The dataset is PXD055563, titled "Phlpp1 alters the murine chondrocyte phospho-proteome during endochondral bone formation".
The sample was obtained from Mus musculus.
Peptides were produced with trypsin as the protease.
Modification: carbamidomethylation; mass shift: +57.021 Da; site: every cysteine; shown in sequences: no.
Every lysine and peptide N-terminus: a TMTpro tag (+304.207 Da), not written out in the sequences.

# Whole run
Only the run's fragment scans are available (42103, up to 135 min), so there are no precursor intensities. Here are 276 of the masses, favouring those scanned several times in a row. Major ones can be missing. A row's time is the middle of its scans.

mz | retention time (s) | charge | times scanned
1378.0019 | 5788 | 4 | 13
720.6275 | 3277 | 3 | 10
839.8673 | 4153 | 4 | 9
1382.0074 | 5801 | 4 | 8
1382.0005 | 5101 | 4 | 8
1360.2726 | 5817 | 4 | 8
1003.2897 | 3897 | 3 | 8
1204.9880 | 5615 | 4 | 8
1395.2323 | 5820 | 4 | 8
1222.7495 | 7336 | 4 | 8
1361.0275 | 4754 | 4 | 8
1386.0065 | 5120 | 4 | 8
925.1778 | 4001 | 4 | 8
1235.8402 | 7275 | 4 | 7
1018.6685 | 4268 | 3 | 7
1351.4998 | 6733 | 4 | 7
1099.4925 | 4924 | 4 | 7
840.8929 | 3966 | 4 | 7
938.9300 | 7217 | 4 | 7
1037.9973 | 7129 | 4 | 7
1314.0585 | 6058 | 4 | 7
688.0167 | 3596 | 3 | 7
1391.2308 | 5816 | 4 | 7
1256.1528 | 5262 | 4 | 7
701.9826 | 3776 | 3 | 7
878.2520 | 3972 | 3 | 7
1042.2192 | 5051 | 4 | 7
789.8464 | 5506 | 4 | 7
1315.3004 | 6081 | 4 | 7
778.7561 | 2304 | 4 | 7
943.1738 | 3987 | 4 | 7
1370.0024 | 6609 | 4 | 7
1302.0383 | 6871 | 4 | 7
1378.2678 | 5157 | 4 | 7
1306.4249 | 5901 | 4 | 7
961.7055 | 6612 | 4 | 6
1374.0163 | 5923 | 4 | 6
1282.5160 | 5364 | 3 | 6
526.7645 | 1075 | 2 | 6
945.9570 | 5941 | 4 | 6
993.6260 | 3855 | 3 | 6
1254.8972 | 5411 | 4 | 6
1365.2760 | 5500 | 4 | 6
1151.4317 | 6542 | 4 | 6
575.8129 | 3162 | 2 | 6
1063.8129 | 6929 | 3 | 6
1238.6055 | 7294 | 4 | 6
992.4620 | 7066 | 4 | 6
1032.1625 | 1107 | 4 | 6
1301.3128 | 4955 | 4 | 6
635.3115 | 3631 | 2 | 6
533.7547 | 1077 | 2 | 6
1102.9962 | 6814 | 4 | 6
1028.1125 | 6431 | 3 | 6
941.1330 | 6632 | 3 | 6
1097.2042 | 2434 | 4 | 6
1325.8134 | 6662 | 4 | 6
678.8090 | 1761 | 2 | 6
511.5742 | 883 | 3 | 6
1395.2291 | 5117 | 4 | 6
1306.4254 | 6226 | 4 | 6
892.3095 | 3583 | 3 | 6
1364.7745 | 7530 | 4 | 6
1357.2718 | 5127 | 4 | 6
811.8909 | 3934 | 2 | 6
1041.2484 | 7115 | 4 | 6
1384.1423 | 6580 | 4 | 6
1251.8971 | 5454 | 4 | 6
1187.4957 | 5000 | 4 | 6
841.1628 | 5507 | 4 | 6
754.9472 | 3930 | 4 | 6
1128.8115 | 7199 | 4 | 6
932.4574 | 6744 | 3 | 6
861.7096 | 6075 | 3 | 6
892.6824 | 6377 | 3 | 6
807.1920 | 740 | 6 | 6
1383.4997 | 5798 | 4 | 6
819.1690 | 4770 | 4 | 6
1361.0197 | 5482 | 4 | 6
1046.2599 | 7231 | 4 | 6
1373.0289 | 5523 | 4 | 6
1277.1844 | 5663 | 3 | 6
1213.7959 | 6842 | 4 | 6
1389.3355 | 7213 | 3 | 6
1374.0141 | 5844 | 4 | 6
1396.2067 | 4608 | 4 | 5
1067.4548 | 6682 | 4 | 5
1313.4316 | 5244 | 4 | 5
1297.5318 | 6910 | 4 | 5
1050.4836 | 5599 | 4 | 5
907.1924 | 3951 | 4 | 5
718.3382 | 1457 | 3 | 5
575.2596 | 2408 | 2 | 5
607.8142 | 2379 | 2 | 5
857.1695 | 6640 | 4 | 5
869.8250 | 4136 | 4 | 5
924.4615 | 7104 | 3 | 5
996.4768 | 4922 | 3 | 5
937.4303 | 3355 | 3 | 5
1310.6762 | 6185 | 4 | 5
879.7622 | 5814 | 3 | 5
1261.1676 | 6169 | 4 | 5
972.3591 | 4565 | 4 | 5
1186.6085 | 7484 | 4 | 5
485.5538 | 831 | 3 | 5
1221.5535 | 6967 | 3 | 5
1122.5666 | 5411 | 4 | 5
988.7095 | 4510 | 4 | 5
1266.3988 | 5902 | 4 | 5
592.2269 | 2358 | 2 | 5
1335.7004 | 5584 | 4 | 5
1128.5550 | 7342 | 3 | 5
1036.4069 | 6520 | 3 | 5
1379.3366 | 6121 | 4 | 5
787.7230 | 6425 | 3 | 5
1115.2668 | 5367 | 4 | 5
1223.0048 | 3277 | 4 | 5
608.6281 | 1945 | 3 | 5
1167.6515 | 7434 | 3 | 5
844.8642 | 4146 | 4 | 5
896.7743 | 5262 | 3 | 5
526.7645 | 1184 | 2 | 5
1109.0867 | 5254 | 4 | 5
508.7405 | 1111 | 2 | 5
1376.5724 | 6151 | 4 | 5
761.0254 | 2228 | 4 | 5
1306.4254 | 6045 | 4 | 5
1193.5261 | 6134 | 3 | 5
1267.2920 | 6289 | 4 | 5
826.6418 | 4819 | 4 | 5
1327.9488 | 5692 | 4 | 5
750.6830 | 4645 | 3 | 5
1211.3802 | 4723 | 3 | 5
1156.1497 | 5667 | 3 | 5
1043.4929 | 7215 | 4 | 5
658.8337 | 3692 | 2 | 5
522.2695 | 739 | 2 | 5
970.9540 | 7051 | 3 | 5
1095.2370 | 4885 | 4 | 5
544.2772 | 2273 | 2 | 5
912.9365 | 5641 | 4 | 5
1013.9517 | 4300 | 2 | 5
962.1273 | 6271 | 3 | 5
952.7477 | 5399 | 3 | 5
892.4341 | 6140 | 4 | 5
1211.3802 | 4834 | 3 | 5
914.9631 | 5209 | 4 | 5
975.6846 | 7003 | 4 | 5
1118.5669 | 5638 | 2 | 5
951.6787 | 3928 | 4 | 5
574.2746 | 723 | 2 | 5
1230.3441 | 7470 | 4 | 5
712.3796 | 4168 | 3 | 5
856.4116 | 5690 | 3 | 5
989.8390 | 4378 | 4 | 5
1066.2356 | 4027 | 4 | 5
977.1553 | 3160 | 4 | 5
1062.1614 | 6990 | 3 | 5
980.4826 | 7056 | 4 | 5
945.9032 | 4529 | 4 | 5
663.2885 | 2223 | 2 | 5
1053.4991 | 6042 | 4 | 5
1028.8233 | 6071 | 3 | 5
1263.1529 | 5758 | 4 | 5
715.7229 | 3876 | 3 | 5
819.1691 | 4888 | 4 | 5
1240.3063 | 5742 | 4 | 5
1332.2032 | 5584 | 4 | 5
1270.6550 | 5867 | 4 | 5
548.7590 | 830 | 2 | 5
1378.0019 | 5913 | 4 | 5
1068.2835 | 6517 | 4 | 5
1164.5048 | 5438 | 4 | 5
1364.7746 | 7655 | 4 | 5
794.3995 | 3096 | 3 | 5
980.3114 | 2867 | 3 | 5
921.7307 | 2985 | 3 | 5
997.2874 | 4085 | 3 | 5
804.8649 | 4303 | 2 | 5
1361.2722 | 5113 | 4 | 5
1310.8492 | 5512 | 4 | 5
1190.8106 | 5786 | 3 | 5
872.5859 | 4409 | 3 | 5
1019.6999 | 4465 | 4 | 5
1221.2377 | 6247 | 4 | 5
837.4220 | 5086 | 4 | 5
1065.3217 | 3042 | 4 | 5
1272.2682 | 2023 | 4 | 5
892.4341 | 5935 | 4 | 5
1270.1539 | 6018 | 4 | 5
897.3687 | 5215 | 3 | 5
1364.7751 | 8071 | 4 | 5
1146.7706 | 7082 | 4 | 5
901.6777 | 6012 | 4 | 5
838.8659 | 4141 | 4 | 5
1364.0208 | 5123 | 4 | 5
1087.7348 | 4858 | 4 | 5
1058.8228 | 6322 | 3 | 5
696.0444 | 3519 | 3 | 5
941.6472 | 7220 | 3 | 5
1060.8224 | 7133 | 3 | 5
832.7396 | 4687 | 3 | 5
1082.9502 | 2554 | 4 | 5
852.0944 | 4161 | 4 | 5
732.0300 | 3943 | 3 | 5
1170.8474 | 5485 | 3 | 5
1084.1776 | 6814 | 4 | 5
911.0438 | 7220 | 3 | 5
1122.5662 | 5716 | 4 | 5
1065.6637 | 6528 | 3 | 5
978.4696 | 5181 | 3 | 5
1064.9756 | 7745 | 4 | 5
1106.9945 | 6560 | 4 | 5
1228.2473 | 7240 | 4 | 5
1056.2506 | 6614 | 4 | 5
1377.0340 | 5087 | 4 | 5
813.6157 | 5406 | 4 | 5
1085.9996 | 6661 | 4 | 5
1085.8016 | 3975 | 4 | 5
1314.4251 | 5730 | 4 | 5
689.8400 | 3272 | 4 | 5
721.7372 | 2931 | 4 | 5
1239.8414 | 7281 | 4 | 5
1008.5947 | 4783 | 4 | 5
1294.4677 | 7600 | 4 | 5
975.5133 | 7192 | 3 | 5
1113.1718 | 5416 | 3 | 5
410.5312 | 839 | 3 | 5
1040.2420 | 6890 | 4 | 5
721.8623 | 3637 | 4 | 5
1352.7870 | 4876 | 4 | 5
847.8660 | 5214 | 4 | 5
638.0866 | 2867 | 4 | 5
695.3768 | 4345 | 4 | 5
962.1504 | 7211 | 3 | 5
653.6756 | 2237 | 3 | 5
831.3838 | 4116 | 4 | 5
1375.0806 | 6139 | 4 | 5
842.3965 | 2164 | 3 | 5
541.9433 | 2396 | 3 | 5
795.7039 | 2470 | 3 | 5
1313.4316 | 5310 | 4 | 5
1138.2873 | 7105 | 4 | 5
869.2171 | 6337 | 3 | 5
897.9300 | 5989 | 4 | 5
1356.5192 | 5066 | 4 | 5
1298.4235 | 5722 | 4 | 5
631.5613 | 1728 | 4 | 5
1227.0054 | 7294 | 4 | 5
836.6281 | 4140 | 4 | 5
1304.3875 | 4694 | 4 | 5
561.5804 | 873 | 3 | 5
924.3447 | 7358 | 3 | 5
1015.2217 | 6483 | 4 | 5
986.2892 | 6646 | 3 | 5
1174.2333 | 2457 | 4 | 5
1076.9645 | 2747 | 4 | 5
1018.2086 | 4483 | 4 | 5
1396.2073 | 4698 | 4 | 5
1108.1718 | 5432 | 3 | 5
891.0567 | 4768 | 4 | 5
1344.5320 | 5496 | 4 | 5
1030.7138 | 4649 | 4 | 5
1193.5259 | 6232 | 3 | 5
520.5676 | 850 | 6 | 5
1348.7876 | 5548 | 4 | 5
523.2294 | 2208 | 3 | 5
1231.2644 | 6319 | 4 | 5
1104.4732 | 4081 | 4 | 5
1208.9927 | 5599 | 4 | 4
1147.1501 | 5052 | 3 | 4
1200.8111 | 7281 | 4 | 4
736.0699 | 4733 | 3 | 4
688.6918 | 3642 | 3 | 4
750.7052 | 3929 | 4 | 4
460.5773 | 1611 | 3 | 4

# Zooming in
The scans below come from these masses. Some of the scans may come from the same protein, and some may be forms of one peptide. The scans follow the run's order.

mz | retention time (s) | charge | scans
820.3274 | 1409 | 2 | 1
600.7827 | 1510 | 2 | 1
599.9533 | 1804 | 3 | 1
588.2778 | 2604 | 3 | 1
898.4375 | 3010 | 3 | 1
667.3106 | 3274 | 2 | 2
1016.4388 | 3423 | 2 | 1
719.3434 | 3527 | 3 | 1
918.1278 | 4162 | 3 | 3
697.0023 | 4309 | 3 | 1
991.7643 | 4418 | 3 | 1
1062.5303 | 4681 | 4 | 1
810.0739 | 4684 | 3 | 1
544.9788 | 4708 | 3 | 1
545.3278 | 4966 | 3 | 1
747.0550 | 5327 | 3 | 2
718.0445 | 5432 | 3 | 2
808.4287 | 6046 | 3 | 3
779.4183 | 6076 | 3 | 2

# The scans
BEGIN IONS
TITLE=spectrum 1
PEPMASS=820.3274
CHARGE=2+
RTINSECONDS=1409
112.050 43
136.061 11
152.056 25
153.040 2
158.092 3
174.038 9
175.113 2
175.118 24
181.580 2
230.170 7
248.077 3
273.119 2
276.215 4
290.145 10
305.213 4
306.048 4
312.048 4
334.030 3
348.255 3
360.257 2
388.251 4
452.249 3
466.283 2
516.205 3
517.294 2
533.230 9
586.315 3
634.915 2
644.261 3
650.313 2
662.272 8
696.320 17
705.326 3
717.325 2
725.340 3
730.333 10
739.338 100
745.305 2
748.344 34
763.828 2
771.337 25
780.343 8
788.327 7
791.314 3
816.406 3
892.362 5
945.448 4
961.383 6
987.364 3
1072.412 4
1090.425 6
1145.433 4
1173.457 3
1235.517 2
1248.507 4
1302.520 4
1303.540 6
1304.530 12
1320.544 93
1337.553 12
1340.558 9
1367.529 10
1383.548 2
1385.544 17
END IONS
Top candidate: M[Oxidation]ES[Phospho]TEENEDR
Confidence: firm, 98%
Matched peaks: 158.092: y1-NH3+, 175.118: y1+, 273.119: y2-NH3+, 290.145: y2+, 305.213: cleaved tag, 452.249: b1+, 516.205: y4-NH3+, 517.294: b2-CH4SO+, 533.230: y4+, 644.261: y5-H2O+, 650.313: b3-H3PO4+, 662.272: y5+, 771.337: precursor-H3PO4++, 788.327: precursor-CH4SO++, 791.314: y6+, 892.362: y7+, 961.383: y8-H3PO4+, 1090.425: y9-H3PO4+

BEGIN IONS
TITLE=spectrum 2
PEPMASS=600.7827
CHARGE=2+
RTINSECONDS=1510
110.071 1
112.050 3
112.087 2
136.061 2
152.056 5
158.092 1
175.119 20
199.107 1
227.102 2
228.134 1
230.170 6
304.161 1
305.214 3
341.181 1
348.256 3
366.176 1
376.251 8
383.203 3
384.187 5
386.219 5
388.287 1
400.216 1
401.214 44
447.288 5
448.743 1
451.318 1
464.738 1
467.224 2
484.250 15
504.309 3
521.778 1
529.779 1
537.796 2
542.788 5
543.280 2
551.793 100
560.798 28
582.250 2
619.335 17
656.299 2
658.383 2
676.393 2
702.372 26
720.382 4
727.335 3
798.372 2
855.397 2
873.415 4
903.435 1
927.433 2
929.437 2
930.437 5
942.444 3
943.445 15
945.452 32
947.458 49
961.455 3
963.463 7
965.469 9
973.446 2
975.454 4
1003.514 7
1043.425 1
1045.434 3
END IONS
Top candidate: AAGDT[Phospho]PER
Confidence: firm, 99%
Matched peaks: 112.087: R-NH3 immonium, 158.092: y1-NH3+, 175.119: y1+, 199.107: int(PE-CO), 227.102: int(PE), 304.161: y2+, 305.214: cleaved tag, 348.256: a1+, 376.251: b1+, 383.203: y3-H2O+, 384.187: y3-NH3+, 401.214: y3+, 447.288: b2+, 484.250: y4-H3PO4+, 504.309: b3+, 551.793: precursor-H3PO4++, 619.335: b4+, 656.299: y6-H3PO4+, 702.372: b5-H3PO4+, 727.335: y7-H3PO4+

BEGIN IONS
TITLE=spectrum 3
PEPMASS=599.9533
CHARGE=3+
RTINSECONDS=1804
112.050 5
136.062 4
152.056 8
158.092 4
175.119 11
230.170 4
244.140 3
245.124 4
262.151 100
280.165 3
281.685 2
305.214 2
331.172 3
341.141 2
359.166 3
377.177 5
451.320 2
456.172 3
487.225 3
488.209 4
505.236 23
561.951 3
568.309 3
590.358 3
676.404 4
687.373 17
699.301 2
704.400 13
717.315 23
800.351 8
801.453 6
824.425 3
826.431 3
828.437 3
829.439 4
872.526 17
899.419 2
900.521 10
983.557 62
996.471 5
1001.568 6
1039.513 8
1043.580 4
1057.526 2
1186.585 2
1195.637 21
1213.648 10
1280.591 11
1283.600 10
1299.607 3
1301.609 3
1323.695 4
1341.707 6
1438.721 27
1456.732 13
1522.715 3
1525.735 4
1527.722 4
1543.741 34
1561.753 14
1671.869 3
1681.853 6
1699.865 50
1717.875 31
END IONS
Top candidate: RENPVTPDQN[Deamidated]S[Phospho]R
Confidence: good, 85%
Matched peaks: 158.092: y1-NH3+, 175.119: y1+, 244.140: y2-H3PO4+, 305.214: cleaved tag, 359.166: y3-H3PO4+, 456.172: int(PDQN[Deamidated]), 487.225: y4-H3PO4+, 590.358: b2+, 676.404: a3+, 687.373: b3-NH3+, 699.301: y6-H3PO4+, 704.400: b3+, 800.351: y7-H3PO4+, 801.453: b4+, 872.526: a5+, 899.419: y8-H3PO4+, 900.521: b5+, 983.557: b6-H2O+, 996.471: y9-H3PO4+, 1001.568: b6+, 1195.637: b8-H2O+, 1213.648: b8+, 1323.695: b9-H2O+, 1341.707: b9+, 1438.721: b10-H2O+, 1456.732: b10+

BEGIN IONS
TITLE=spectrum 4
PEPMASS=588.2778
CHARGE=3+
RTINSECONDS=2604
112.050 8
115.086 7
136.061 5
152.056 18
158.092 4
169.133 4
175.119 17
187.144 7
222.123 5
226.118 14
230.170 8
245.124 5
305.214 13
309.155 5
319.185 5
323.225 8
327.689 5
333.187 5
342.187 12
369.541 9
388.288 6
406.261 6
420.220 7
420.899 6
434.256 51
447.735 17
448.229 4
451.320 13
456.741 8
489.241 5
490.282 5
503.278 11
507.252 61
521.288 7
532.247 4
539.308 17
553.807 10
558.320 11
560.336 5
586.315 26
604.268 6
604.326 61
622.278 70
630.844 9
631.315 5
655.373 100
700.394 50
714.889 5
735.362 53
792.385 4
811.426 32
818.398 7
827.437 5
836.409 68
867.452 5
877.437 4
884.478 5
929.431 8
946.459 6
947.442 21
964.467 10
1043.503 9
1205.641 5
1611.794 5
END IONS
Top candidate: EST[Phospho]PQTLDSSASR
Confidence: good, 95%
Matched peaks: 158.092: y1-NH3+, 175.119: y1+, 226.118: int(PQ), 245.124: y2-NH3+, 305.214: cleaved tag, 333.187: y3+, 406.261: a1+, 420.220: y4+, 434.256: b1+, 489.241: y5-H2O+, 503.278: b2-H2O+, 507.252: y5+, 521.288: b2+, 604.268: y6-H2O+, 604.326: b3-H3PO4+, 622.278: y6+, 735.362: y7+, 818.398: y8-H2O+, 836.409: y8+, 946.459: y9-H2O+, 947.442: y9-NH3+, 964.467: y9+, 1043.503: y10-H2O+

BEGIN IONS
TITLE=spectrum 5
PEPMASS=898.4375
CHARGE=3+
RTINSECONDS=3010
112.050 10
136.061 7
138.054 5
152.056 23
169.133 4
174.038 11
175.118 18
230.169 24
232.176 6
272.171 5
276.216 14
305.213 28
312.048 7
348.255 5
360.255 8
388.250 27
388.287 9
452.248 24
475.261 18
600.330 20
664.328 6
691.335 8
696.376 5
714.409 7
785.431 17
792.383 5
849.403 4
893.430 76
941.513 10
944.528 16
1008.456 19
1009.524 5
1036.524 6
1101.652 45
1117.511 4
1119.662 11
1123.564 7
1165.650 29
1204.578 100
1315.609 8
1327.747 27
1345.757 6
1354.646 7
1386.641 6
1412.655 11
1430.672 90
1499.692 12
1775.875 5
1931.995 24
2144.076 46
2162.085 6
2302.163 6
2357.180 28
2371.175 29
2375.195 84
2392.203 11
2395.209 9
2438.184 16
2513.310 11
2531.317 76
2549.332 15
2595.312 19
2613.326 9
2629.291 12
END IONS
Top candidate: M[Oxidation]PDKS[Phospho]PEPVDTTSETQAR
Confidence: firm, 99%
Matched peaks: 175.118: y1+, 305.213: cleaved tag, 452.248: b1+, 475.261: y4+, 600.330: b3-CH4SO+, 664.328: b3+, 691.335: y6+, 696.376: b7-H3PO4++, 792.383: y7+, 893.430: y8+, 1008.456: y9+, 1165.650: b5-H3PO4+, 1204.578: y11+, 1315.609: y12-H2O+, 1412.655: y13-H2O+, 1430.672: y13+, 1499.692: y14-H3PO4+, 1931.995: y15-H3PO4+, 2144.076: y17-H3PO4+

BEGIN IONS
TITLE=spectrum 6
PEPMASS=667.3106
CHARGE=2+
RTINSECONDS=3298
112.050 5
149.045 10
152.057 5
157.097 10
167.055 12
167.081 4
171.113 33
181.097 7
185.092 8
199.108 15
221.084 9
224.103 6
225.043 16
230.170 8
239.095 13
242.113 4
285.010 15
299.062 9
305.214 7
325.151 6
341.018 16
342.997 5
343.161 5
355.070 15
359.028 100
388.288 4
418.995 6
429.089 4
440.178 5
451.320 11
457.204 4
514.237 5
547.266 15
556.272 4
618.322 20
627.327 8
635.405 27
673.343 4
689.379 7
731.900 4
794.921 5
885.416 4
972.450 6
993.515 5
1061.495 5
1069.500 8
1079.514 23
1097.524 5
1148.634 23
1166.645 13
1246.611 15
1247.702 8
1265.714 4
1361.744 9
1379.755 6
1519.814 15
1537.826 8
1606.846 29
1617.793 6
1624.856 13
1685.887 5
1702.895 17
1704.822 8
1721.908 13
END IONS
Top candidate: LSDS[Phospho]PSMGR
Confidence: tentative, 55%
Runners-up: LS[Phospho]DSPSMGR - speculative, 5%
Same sequence; the site is what is uncertain.
Matched peaks (first sequence): 305.214: cleaved tag, 547.266: y5+, 618.322: precursor-H3PO4++, 689.379: b4-H3PO4+

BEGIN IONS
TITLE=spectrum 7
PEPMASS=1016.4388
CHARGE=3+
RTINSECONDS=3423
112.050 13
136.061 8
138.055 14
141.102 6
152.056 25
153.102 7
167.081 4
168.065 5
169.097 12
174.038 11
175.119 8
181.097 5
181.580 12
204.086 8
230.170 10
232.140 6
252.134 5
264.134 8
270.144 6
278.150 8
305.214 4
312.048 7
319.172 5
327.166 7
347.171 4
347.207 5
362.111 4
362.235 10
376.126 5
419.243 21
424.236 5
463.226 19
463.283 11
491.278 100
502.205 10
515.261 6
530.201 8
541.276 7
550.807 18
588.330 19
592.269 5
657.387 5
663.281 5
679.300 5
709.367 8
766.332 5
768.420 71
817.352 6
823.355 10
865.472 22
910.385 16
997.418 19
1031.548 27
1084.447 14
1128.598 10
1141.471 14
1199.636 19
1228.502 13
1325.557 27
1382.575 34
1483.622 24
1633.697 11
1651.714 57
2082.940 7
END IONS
Top candidate: GEPPT[Phospho]PPS[Phospho]PAPATGPSGSSSGSSEGSSGR via the M+1 peak
Confidence: firm, 99%
Matched peaks: 141.102: int(PA-CO), 169.097: int(PA), 175.119: y1+, 232.140: y2+, 252.134: int(PAT-H2O), 270.144: int(PAT), 305.214: cleaved tag, 319.172: y3+, 327.166: int(PATG), 362.111: int(PPS[Phospho]), 362.235: b1+, 376.126: int(PPT[Phospho]), 463.226: y5+, 463.283: a2+, 491.278: b2+, 530.201: int(PPS[Phospho]PA), 588.330: b3+, 592.269: y6+, 663.281: y15++, 679.300: y7+, 766.332: y8+, 768.420: b5-H3PO4+, 817.352: y19-H2O++, 823.355: y9+, 865.472: b6-H3PO4+, 910.385: y10+, 997.418: y11+, 1084.447: y12+, 1141.471: y13+, 1228.502: y14+, 1325.557: y15+, 1382.575: y16+, 1483.622: y17+, 1633.697: y19-H2O+, 1651.714: y19+, 2082.940: y24-H3PO4+

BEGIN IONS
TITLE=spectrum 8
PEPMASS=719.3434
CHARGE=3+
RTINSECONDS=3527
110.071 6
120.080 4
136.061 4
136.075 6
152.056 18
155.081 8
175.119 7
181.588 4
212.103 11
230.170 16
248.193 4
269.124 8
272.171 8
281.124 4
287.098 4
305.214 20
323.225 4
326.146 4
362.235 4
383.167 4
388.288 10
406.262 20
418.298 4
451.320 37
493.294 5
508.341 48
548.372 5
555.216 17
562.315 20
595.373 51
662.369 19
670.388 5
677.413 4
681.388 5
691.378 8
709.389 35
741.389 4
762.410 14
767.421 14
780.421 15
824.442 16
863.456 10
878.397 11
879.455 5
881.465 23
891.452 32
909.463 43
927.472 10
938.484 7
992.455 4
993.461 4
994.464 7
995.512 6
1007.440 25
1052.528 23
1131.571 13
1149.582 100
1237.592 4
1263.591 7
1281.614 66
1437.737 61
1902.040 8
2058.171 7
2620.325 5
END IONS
Top candidate: not identified

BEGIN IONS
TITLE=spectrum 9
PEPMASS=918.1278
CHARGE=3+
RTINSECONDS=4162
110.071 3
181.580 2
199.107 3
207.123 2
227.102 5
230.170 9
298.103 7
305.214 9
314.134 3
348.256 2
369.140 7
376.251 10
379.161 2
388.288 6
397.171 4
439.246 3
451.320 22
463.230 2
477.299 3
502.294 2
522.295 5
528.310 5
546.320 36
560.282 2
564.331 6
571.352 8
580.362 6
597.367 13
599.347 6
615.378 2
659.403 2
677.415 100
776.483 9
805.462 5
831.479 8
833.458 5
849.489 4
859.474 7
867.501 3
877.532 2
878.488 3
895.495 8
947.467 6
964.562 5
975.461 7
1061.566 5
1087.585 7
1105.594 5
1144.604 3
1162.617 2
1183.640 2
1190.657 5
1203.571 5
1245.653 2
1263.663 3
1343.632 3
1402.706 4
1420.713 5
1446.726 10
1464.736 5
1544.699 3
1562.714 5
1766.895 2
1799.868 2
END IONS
Top candidate: ATS[Phospho]PPHLDGTSNPESTVPEK
Confidence: firm, 98%
Matched peaks: 110.071: H immonium, 199.107: int(PE-CO), 227.102: int(PE), 305.214: cleaved tag, 314.134: int(PES), 348.256: a1+, 376.251: b1+, 439.246: b6-H3PO4++, 451.320: y1+, 463.230: int(PHLD), 477.299: b2+, 546.320: b3-H3PO4+, 560.282: int(PPHLD), 580.362: y2+, 659.403: y3-H2O+, 677.415: y3+, 776.483: y4+, 877.532: y5+, 947.467: a6+, 964.562: y6+, 975.461: b6+, 1105.594: b8-H3PO4+, 1162.617: b9-H3PO4+, 1190.657: y8+, 1203.571: b8+, 1263.663: b10-H3PO4+, 1343.632: b10-H2O+, 1464.736: b12-H3PO4+, 1544.699: b12-H2O+, 1562.714: b12+

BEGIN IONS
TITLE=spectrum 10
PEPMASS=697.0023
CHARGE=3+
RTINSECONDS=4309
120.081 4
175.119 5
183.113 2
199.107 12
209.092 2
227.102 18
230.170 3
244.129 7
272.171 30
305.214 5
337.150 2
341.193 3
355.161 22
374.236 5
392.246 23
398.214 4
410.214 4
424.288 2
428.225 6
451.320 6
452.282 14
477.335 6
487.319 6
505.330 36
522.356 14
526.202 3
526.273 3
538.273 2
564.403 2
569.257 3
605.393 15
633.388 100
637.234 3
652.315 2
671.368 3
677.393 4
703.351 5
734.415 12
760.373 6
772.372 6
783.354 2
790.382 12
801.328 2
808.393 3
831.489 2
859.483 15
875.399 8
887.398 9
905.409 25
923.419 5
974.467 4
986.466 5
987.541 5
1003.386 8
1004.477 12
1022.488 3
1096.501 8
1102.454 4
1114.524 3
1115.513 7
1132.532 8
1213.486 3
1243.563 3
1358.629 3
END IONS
Top candidate: SLQPEQVDSFQSS[Phospho]PR
Confidence: good, 90%
Runners-up: SLQPEQVDSFQS[Phospho]SPR - speculative, 10%
Same sequence; the site is what is uncertain.
Matched peaks (first sequence): 120.081: F immonium, 175.119: y1+, 199.107: int(PE-CO), 209.092: int(PE-H2O), 227.102: int(PE), 272.171: y2+, 305.214: cleaved tag, 337.150: int(QPE-H2O), 341.193: y3-H3PO4+, 355.161: int(QPE), 392.246: b1+, 428.225: y4-H3PO4+, 477.335: a2+, 487.319: b2-H2O+, 505.330: b2+, 526.202: y4+, 569.257: int(PEQVD), 605.393: a3+, 633.388: b3+, 637.234: y5-NH3+, 703.351: y6-H3PO4+, 790.382: y7-H3PO4+, 801.328: y6+, 831.489: a5+, 859.483: b5+, 905.409: y8-H3PO4+, 987.541: b6+, 1003.386: y8+, 1004.477: y9-H3PO4+, 1102.454: y9+, 1132.532: y10-H3PO4+, 1213.486: y10-NH3+, 1358.629: y12-H3PO4+

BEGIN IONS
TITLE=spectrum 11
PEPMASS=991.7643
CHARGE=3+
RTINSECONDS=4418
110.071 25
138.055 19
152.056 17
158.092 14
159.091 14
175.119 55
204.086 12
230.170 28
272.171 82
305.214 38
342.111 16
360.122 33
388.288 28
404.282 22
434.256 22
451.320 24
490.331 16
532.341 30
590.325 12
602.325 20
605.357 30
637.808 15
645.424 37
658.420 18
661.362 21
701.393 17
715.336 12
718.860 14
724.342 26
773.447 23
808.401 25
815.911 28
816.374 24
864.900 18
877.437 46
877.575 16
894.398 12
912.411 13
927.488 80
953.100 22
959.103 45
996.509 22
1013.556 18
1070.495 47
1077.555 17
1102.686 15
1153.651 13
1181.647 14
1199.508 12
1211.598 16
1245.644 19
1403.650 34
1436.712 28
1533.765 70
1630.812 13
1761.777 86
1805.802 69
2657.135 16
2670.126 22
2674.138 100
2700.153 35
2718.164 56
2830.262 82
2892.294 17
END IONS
Top candidate: EGSTEFDWGDETS[Phospho]RDSEASSVAAR
Confidence: tentative, 60%
Runners-up: EGSTEFDWGDET[Phospho]SRDSEASSVAAR - speculative, 30%
Same sequence; the site is what is uncertain.
Matched peaks (first sequence): 158.092: y1-NH3+, 159.091: W immonium, 175.119: y1+, 305.214: cleaved tag, 434.256: b1+, 590.325: y6+, 661.362: y7+, 724.342: y14-H3PO4++, 808.401: b5+, 877.437: y9+, 959.103: precursor-H3PO4+++, 1070.495: b7+, 1805.802: y17-H3PO4+

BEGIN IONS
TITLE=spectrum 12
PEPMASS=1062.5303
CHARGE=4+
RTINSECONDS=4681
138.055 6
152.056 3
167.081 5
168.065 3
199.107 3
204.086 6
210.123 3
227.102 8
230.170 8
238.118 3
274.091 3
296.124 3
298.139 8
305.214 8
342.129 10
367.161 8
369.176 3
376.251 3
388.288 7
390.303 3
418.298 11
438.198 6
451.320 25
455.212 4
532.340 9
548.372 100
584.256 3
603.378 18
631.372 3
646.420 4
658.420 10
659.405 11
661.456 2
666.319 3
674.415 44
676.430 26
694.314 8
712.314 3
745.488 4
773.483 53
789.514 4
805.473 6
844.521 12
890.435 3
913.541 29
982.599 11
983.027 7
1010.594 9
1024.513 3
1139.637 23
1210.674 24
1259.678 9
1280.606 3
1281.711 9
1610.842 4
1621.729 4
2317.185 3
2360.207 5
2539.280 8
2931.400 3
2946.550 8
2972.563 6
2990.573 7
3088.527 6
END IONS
Top candidate: INAAVAS[Phospho]PEAASNQPEAASTHPVTTSTPEDLEQPK
Confidence: firm, 99%
Matched peaks: 199.107: int(TP), 227.102: int(PE), 298.139: int(PEA), 305.214: cleaved tag, 342.129: int(PED), 369.176: int(PEAA), 390.303: a1+, 418.298: b1+, 451.320: y1+, 455.212: int(PEDL), 532.340: b2+, 548.372: y2+, 584.256: int(PEDLE), 603.378: b3+, 646.420: a4+, 658.420: y3-H2O+, 659.405: y3-NH3+, 674.415: b4+, 676.430: y3+, 712.314: int(PEDLEQ), 745.488: a5+, 773.483: b5+, 805.473: y4+, 844.521: b6+, 913.541: b7-H3PO4+, 1010.594: b8-H3PO4+, 1139.637: b9-H3PO4+, 1210.674: b10-H3PO4+, 1259.678: y8+, 1281.711: b11-H3PO4+, 1610.842: b14-H3PO4+, 2539.280: y21+

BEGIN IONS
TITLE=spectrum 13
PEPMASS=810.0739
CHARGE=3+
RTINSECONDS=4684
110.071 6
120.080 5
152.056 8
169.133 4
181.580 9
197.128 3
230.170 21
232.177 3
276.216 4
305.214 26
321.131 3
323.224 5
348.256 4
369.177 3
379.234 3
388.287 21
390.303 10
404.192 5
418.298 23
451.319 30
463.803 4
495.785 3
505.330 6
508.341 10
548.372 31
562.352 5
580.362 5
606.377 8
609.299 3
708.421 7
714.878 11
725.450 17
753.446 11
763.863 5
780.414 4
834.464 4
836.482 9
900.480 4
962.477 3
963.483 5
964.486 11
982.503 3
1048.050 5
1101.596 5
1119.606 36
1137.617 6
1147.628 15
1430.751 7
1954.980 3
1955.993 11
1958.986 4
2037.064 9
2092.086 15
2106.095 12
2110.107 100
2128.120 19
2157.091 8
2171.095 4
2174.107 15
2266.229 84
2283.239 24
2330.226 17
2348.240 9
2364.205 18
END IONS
Top candidate: LSTFM[Oxidation]PVDERGS[Phospho]QEK
Confidence: firm, 99%
Matched peaks: 120.080: F immonium, 305.214: cleaved tag, 390.303: a1+, 418.298: b1+, 451.319: y1+, 495.785: y6-H3PO4++, 505.330: b2+, 562.352: y2-H2O+, 580.362: y2+, 606.377: b3+, 609.299: y7++, 708.421: y3+, 725.450: a4+, 753.446: b4+, 834.464: y5-H3PO4+, 836.482: b5-CH4SO+, 900.480: b5+, 1119.606: y7-H3PO4+, 1147.628: b8-CH4SO+, 1430.751: y10-H3PO4+

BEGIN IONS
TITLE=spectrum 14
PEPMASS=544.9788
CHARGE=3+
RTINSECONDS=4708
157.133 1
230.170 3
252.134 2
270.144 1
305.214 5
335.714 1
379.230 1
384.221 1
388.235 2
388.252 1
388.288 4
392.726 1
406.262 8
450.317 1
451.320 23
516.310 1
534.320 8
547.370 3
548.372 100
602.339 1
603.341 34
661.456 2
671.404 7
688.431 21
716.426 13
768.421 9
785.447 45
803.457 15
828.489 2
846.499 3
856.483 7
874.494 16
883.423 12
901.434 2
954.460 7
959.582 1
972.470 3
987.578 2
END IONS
Top candidate: TQS[Phospho]LSALPK
Confidence: firm, 99%
Matched peaks: 305.214: cleaved tag, 406.262: b1+, 451.320: y1+, 516.310: b2-H2O+, 534.320: b2+, 548.372: y2+, 603.341: b3-H3PO4+, 661.456: y3+, 716.426: b4-H3PO4+, 803.457: b5-H3PO4+, 874.494: b6-H3PO4+, 883.423: b5-H2O+, 901.434: b5+, 954.460: b6-H2O+, 972.470: b6+, 987.578: b7-H3PO4+

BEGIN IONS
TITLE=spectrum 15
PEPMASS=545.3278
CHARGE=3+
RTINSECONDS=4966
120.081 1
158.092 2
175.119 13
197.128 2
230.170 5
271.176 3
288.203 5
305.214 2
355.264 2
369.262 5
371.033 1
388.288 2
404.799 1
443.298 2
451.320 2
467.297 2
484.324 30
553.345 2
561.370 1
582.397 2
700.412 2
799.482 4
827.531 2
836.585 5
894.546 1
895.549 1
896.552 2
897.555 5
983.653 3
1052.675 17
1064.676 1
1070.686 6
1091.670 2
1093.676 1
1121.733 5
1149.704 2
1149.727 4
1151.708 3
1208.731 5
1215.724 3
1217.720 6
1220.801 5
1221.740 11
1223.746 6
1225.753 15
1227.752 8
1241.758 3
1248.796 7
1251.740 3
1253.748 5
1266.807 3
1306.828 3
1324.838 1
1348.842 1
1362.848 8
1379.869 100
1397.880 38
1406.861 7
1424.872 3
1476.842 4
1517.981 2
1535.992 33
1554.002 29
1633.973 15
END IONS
Top candidate: KVFS[Phospho]PVIR
Confidence: firm, 99%
Matched peaks: 120.081: F immonium, 158.092: y1-NH3+, 175.119: y1+, 271.176: y2-NH3+, 288.203: y2+, 305.214: cleaved tag, 369.262: b1++, 467.297: y4-NH3+, 484.324: y4+, 553.345: y5-H3PO4+, 700.412: y6-H3PO4+, 799.482: y7-H3PO4+, 836.585: b2+, 983.653: b3+, 1052.675: b4-H3PO4+, 1149.727: b5-H3PO4+, 1248.796: b6-H3PO4+, 1633.973: precursor+

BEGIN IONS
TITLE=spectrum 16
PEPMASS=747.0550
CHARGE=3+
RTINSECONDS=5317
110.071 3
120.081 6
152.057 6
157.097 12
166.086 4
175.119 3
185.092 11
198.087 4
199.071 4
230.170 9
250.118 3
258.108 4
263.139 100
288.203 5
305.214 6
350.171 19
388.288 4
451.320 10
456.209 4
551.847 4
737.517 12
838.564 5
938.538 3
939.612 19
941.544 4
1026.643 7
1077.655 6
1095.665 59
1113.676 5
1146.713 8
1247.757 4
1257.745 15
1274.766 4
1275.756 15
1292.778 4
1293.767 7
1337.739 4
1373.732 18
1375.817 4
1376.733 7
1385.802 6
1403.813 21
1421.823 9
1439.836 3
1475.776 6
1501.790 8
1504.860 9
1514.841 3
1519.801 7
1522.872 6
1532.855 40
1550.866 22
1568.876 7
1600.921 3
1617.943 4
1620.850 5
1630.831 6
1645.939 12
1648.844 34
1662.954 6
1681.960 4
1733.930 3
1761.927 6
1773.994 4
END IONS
Top candidate: KTTSS[Phospho]PTQELQSPF
Confidence: fair, 75%
Runners-up: KTTSSPT[Phospho]QELQSPF - speculative, 20%
Same sequence; the site is what is uncertain.
Matched peaks (first sequence): 120.081: F immonium, 157.097: int(SP-CO), 166.086: y1+, 185.092: int(SP), 258.108: int(QE), 263.139: y2+, 305.214: cleaved tag, 350.171: y3+, 456.209: int(PTQE), 737.517: b1+, 838.564: b2+, 939.612: b3+, 1026.643: b4+, 1095.665: b5-H3PO4+, 1293.767: b7-H3PO4+, 1373.732: b7-H2O+, 1421.823: b8-H3PO4+, 1501.790: b8-H2O+, 1519.801: b8+, 1550.866: b9-H3PO4+, 1620.850: a9+, 1630.831: b9-H2O+, 1648.844: b9+, 1733.930: a10+, 1761.927: b10+

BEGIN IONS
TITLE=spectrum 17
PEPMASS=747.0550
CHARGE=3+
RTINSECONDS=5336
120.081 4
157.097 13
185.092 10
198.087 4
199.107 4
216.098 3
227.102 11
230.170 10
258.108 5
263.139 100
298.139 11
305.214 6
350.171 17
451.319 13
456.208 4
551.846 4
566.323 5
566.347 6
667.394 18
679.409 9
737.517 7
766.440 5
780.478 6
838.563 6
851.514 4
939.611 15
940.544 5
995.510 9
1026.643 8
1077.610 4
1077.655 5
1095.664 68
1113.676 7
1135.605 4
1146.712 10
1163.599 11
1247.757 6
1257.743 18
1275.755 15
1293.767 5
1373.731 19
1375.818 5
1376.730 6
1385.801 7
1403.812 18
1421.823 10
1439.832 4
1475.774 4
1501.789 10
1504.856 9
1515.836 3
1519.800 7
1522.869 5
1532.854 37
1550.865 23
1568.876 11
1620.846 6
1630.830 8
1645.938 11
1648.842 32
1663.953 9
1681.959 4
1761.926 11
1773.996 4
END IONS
Top candidate: KTTSS[Phospho]PTQELQSPF
Confidence: fair, 80%
Runners-up: KTTSSPT[Phospho]QELQSPF - speculative, 15%
Same sequence; the site is what is uncertain.
Matched peaks (first sequence): 120.081: F immonium, 157.097: int(SP-CO), 185.092: int(SP), 198.087: int(QS-H2O), 199.107: int(PT), 216.098: int(QS), 258.108: int(QE), 263.139: y2+, 305.214: cleaved tag, 350.171: y3+, 456.208: int(PTQE), 737.517: b1+, 838.563: b2+, 939.611: b3+, 1026.643: b4+, 1095.664: b5-H3PO4+, 1293.767: b7-H3PO4+, 1373.731: b7-H2O+, 1421.823: b8-H3PO4+, 1501.789: b8-H2O+, 1519.800: b8+, 1550.865: b9-H3PO4+, 1620.846: a9+, 1630.830: b9-H2O+, 1648.842: b9+, 1663.953: b10-H3PO4+, 1761.926: b10+

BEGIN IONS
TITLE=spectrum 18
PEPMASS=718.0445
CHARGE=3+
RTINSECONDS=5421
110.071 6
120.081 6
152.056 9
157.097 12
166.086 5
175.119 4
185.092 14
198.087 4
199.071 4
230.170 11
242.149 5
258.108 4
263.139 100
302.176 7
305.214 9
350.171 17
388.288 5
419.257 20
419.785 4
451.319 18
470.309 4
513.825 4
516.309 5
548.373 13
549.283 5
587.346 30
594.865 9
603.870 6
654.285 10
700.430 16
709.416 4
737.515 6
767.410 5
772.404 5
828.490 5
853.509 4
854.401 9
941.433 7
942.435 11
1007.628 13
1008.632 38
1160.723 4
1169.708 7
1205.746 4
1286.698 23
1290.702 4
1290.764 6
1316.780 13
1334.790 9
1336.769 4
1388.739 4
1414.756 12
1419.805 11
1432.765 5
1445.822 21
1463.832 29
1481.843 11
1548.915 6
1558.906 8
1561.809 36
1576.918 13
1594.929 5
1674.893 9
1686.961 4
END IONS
Top candidate: KTTS[Phospho]PTQELQSPF
Confidence: good, 90%
Runners-up: KTTSPT[Phospho]QELQSPF - speculative, 10%
Same sequence; the site is what is uncertain.
Matched peaks (first sequence): 120.081: F immonium, 157.097: int(SP-CO), 166.086: y1+, 185.092: int(SP), 242.149: int(LQ), 258.108: int(QE), 263.139: y2+, 305.214: cleaved tag, 350.171: y3+, 419.785: b2++, 470.309: b3++, 603.870: b6-H3PO4++, 737.515: b1+, 772.404: b8-H2O++, 1008.632: b4-H3PO4+, 1286.698: b6-H2O+, 1334.790: b7-H3PO4+, 1414.756: b7-H2O+, 1432.765: b7+, 1463.832: b8-H3PO4+, 1561.809: b8+, 1576.918: b9-H3PO4+, 1674.893: b9+

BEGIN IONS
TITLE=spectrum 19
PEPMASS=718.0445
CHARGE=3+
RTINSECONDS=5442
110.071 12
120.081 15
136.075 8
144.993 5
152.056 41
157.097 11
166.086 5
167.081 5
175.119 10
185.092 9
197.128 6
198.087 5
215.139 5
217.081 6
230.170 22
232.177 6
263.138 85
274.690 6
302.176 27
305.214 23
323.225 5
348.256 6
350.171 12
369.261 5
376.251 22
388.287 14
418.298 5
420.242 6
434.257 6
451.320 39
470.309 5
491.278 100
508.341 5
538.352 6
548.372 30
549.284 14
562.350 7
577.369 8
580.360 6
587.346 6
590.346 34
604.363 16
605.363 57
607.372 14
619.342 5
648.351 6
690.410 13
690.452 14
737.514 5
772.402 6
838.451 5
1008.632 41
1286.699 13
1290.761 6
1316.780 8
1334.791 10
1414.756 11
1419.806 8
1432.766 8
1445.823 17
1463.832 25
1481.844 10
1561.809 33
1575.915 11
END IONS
Same precursor as scan 18 and at about the same time. The peaks in common include that scan's b1+, b3++, b7+, b8+, y1+, y2+ and y3+.
Top candidate: KTTS[Phospho]PTQELQSPF
Confidence: good, 85%
Runners-up: KTTSPT[Phospho]QELQSPF - speculative, 10%
Same sequence; the site is what is uncertain.
Matched peaks (first sequence): 120.081: F immonium, 166.086: y1+, 263.138: y2+, 305.214: cleaved tag, 350.171: y3+, 369.261: b1++, 470.309: b3++, 737.514: b1+, 772.402: b8-H2O++, 1008.632: b4-H3PO4+, 1286.699: b6-H2O+, 1334.791: b7-H3PO4+, 1414.756: b7-H2O+, 1432.766: b7+, 1463.832: b8-H3PO4+, 1561.809: b8+

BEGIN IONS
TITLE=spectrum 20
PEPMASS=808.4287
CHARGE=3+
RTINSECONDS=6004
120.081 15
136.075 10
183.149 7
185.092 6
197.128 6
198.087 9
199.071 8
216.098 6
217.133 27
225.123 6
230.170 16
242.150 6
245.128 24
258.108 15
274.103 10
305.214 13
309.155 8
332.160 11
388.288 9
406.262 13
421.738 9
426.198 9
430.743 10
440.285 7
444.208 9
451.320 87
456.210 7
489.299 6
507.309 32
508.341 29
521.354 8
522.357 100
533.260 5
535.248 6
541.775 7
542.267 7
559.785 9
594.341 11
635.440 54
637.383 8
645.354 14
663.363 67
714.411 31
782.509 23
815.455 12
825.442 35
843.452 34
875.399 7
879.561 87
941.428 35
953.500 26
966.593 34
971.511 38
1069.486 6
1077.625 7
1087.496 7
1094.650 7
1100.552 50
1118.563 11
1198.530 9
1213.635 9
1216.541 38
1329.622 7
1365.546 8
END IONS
Top candidate: TTSS[Phospho]PTQELQSPFLAK
Confidence: firm, 98%
Matched peaks: 120.081: F immonium, 185.092: int(SP), 198.087: int(QS-H2O), 216.098: int(QS), 217.133: int(PF-CO), 242.150: int(LQ), 245.128: int(PF), 258.108: int(QE), 305.214: cleaved tag, 332.160: int(SPF), 406.262: b1+, 440.285: y5++, 451.320: y1+, 456.210: int(PTQE), 489.299: b2-H2O+, 507.309: b2+, 522.357: y2+, 594.341: b3+, 635.440: y3+, 663.363: b4-H3PO4+, 782.509: y4+, 879.561: y5+, 941.428: b6-H2O+, 966.593: y6+, 1069.486: b7-H2O+, 1077.625: y7-NH3+, 1087.496: b7+, 1094.650: y7+, 1118.563: b8-H3PO4+, 1198.530: b8-H2O+, 1216.541: b8+, 1329.622: b9+

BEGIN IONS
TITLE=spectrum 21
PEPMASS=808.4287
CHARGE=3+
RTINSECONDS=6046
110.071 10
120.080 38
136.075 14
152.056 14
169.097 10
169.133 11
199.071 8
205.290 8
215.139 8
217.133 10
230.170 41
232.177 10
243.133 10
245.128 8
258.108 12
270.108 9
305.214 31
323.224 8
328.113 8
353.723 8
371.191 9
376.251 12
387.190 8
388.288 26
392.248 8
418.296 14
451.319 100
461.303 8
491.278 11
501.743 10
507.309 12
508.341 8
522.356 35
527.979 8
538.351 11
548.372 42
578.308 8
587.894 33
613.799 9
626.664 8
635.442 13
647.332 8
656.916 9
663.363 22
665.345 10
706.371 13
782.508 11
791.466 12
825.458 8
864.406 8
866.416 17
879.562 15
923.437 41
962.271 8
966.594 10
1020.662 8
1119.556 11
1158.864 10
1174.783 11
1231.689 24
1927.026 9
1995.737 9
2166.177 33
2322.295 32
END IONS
Same precursor as scan 20. Shared peaks include scan 20's b2+, y1+, y2+, y3+, y4+, y5+ and y6+.
Top candidate: TTSS[Phospho]PTQELQSPFLAK
Confidence: fair, 75%
Runners-up: TTS[Phospho]SPTQELQSPFLAK - speculative, 20%
Same sequence; the site is what is uncertain.
Matched peaks (first sequence): 120.080: F immonium, 305.214: cleaved tag, 371.191: int(QEL), 451.319: y1+, 507.309: b2+, 522.356: y2+, 635.442: y3+, 663.363: b4-H3PO4+, 782.508: y4+, 879.562: y5+, 966.594: y6+

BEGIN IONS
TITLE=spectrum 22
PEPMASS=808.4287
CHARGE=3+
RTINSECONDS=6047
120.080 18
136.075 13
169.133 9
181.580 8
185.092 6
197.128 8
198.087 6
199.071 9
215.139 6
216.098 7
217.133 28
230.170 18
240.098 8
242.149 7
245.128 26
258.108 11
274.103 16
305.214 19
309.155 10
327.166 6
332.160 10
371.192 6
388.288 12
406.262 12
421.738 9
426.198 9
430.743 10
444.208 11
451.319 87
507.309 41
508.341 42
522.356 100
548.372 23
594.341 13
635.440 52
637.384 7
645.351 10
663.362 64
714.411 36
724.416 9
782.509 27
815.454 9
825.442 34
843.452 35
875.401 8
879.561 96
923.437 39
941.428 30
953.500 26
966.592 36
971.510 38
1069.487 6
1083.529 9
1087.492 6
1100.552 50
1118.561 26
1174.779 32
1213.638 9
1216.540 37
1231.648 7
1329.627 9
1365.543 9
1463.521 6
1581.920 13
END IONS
The same precursor as scan 20. Shared peaks include that scan's b8+, b9+, y1+, y2+, y3+, y4+, y5+ and y6+.
Top candidate: TTSS[Phospho]PTQELQSPFLAK
Confidence: firm, 98%
Matched peaks: 120.080: F immonium, 185.092: int(SP), 198.087: int(QS-H2O), 216.098: int(QS), 217.133: int(PF-CO), 240.098: int(QE-H2O), 242.149: int(LQ), 245.128: int(PF), 258.108: int(QE), 305.214: cleaved tag, 309.155: int(PTQ-H2O), 327.166: int(PTQ), 332.160: int(SPF), 371.192: int(QEL), 406.262: b1+, 451.319: y1+, 507.309: b2+, 522.356: y2+, 594.341: b3+, 635.440: y3+, 663.362: b4-H3PO4+, 724.416: y10-NH3++, 782.509: y4+, 879.561: y5+, 941.428: b6-H2O+, 966.592: y6+, 1069.487: b7-H2O+, 1087.492: b7+, 1118.561: b8-H3PO4+, 1216.540: b8+, 1231.648: b9-H3PO4+, 1329.627: b9+

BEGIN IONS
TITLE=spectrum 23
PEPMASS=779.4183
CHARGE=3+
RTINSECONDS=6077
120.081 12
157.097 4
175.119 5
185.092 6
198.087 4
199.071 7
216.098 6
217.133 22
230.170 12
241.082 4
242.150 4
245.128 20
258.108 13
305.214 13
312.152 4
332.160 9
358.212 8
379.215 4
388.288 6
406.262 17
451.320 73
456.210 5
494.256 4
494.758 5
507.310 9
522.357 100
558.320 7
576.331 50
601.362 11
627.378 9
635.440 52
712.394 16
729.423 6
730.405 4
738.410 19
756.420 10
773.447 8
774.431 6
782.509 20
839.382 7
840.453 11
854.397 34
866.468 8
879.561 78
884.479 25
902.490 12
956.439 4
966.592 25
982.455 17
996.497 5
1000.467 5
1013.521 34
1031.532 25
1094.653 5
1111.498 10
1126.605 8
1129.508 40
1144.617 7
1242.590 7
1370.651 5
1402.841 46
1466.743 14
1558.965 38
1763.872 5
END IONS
Top candidate: TTS[Phospho]PTQELQSPFLAK
Confidence: firm, 98%
Matched peaks: 120.081: F immonium, 157.097: int(SP-CO), 185.092: int(SP), 198.087: int(QS-H2O), 216.098: int(QS), 217.133: int(PF-CO), 242.150: int(LQ), 245.128: int(PF), 258.108: int(QE), 305.214: cleaved tag, 332.160: int(SPF), 358.212: int(PFL), 406.262: b1+, 451.320: y1+, 456.210: int(PTQE), 507.310: b2+, 522.357: y2+, 576.331: b3-H3PO4+, 635.440: y3+, 774.431: b5-H3PO4+, 782.509: y4+, 854.397: b5-H2O+, 879.561: y5+, 902.490: b6-H3PO4+, 966.592: y6+, 982.455: b6-H2O+, 1000.467: b6+, 1031.532: b7-H3PO4+, 1094.653: y7+, 1111.498: b7-H2O+, 1129.508: b7+, 1144.617: b8-H3PO4+, 1242.590: b8+, 1370.651: b9+

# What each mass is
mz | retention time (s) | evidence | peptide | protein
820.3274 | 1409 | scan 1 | M[Oxidation]ES[Phospho]TEENEDR | Pml
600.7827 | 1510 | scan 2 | AAGDT[Phospho]PER | Cic
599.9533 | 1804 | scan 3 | RENPVTPDQN[Deamidated]S[Phospho]R | Mki67
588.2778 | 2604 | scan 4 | EST[Phospho]PQTLDSSASR | Mki67
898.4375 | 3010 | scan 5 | M[Oxidation]PDKS[Phospho]PEPVDTTSETQAR | Mki67
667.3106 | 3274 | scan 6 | LSDS[Phospho]PSMGR (uncertain) | Pcdh7, if the peptide is right
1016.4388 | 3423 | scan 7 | GEPPT[Phospho]PPS[Phospho]PAPATGPSGSSSGSSEGSSGR via the M+1 peak | Cic
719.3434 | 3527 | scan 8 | unassigned | -
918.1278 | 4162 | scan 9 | ATS[Phospho]PPHLDGTSNPESTVPEK | Pml
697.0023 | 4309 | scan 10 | SLQPEQVDSFQSS[Phospho]PR (site uncertain) | Mki67
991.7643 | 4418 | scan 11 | EGSTEFDWGDETS[Phospho]RDSEASSVAAR (site uncertain) | Cic
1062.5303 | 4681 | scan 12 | INAAVAS[Phospho]PEAASNQPEAASTHPVTTSTPEDLEQPK | Pml
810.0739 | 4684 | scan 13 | LSTFM[Oxidation]PVDERGS[Phospho]QEK | Pcdh7
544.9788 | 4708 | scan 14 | TQS[Phospho]LSALPK | Cic
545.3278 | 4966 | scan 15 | KVFS[Phospho]PVIR | Cic
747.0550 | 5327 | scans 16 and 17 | KTTSS[Phospho]PTQELQSPF (site uncertain) | Zfp185
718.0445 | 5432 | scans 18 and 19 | KTTS[Phospho]PTQELQSPF (site uncertain) | a variant or close relative of Zfp185
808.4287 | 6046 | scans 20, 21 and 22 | TTSS[Phospho]PTQELQSPFLAK | Zfp185
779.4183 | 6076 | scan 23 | TTS[Phospho]PTQELQSPFLAK | a variant or close relative of Zfp185

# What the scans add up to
- Scans 1, 9 and 12: 3 peptides of Protein PML (Pml, Q60953). These scans cover residues 398-432, 501-510 and 526-545 of its 885 residues.
- Scans 2, 7, 11, 14 and 15: 5 peptides of Protein capicua homolog (Cic, Q924A2). These scans cover residues 551-574, 1078-1086, 1400-1407 and 2188-2224 of its 2510 residues.
- Scans 3, 4, 5 and 10: 4 peptides of Proliferation marker protein Ki-67 (Mki67, E9PVX6). These scans cover residues 1764-1776, 2541-2558, 2768-2782 and 3016-3027 of its 3177 residues.
- Scans 16, 17, 18, 19, 20, 21, 22 and 23: 4 peptides of Zinc finger protein 185 (Zfp185, G5E8W8) or of its close relatives.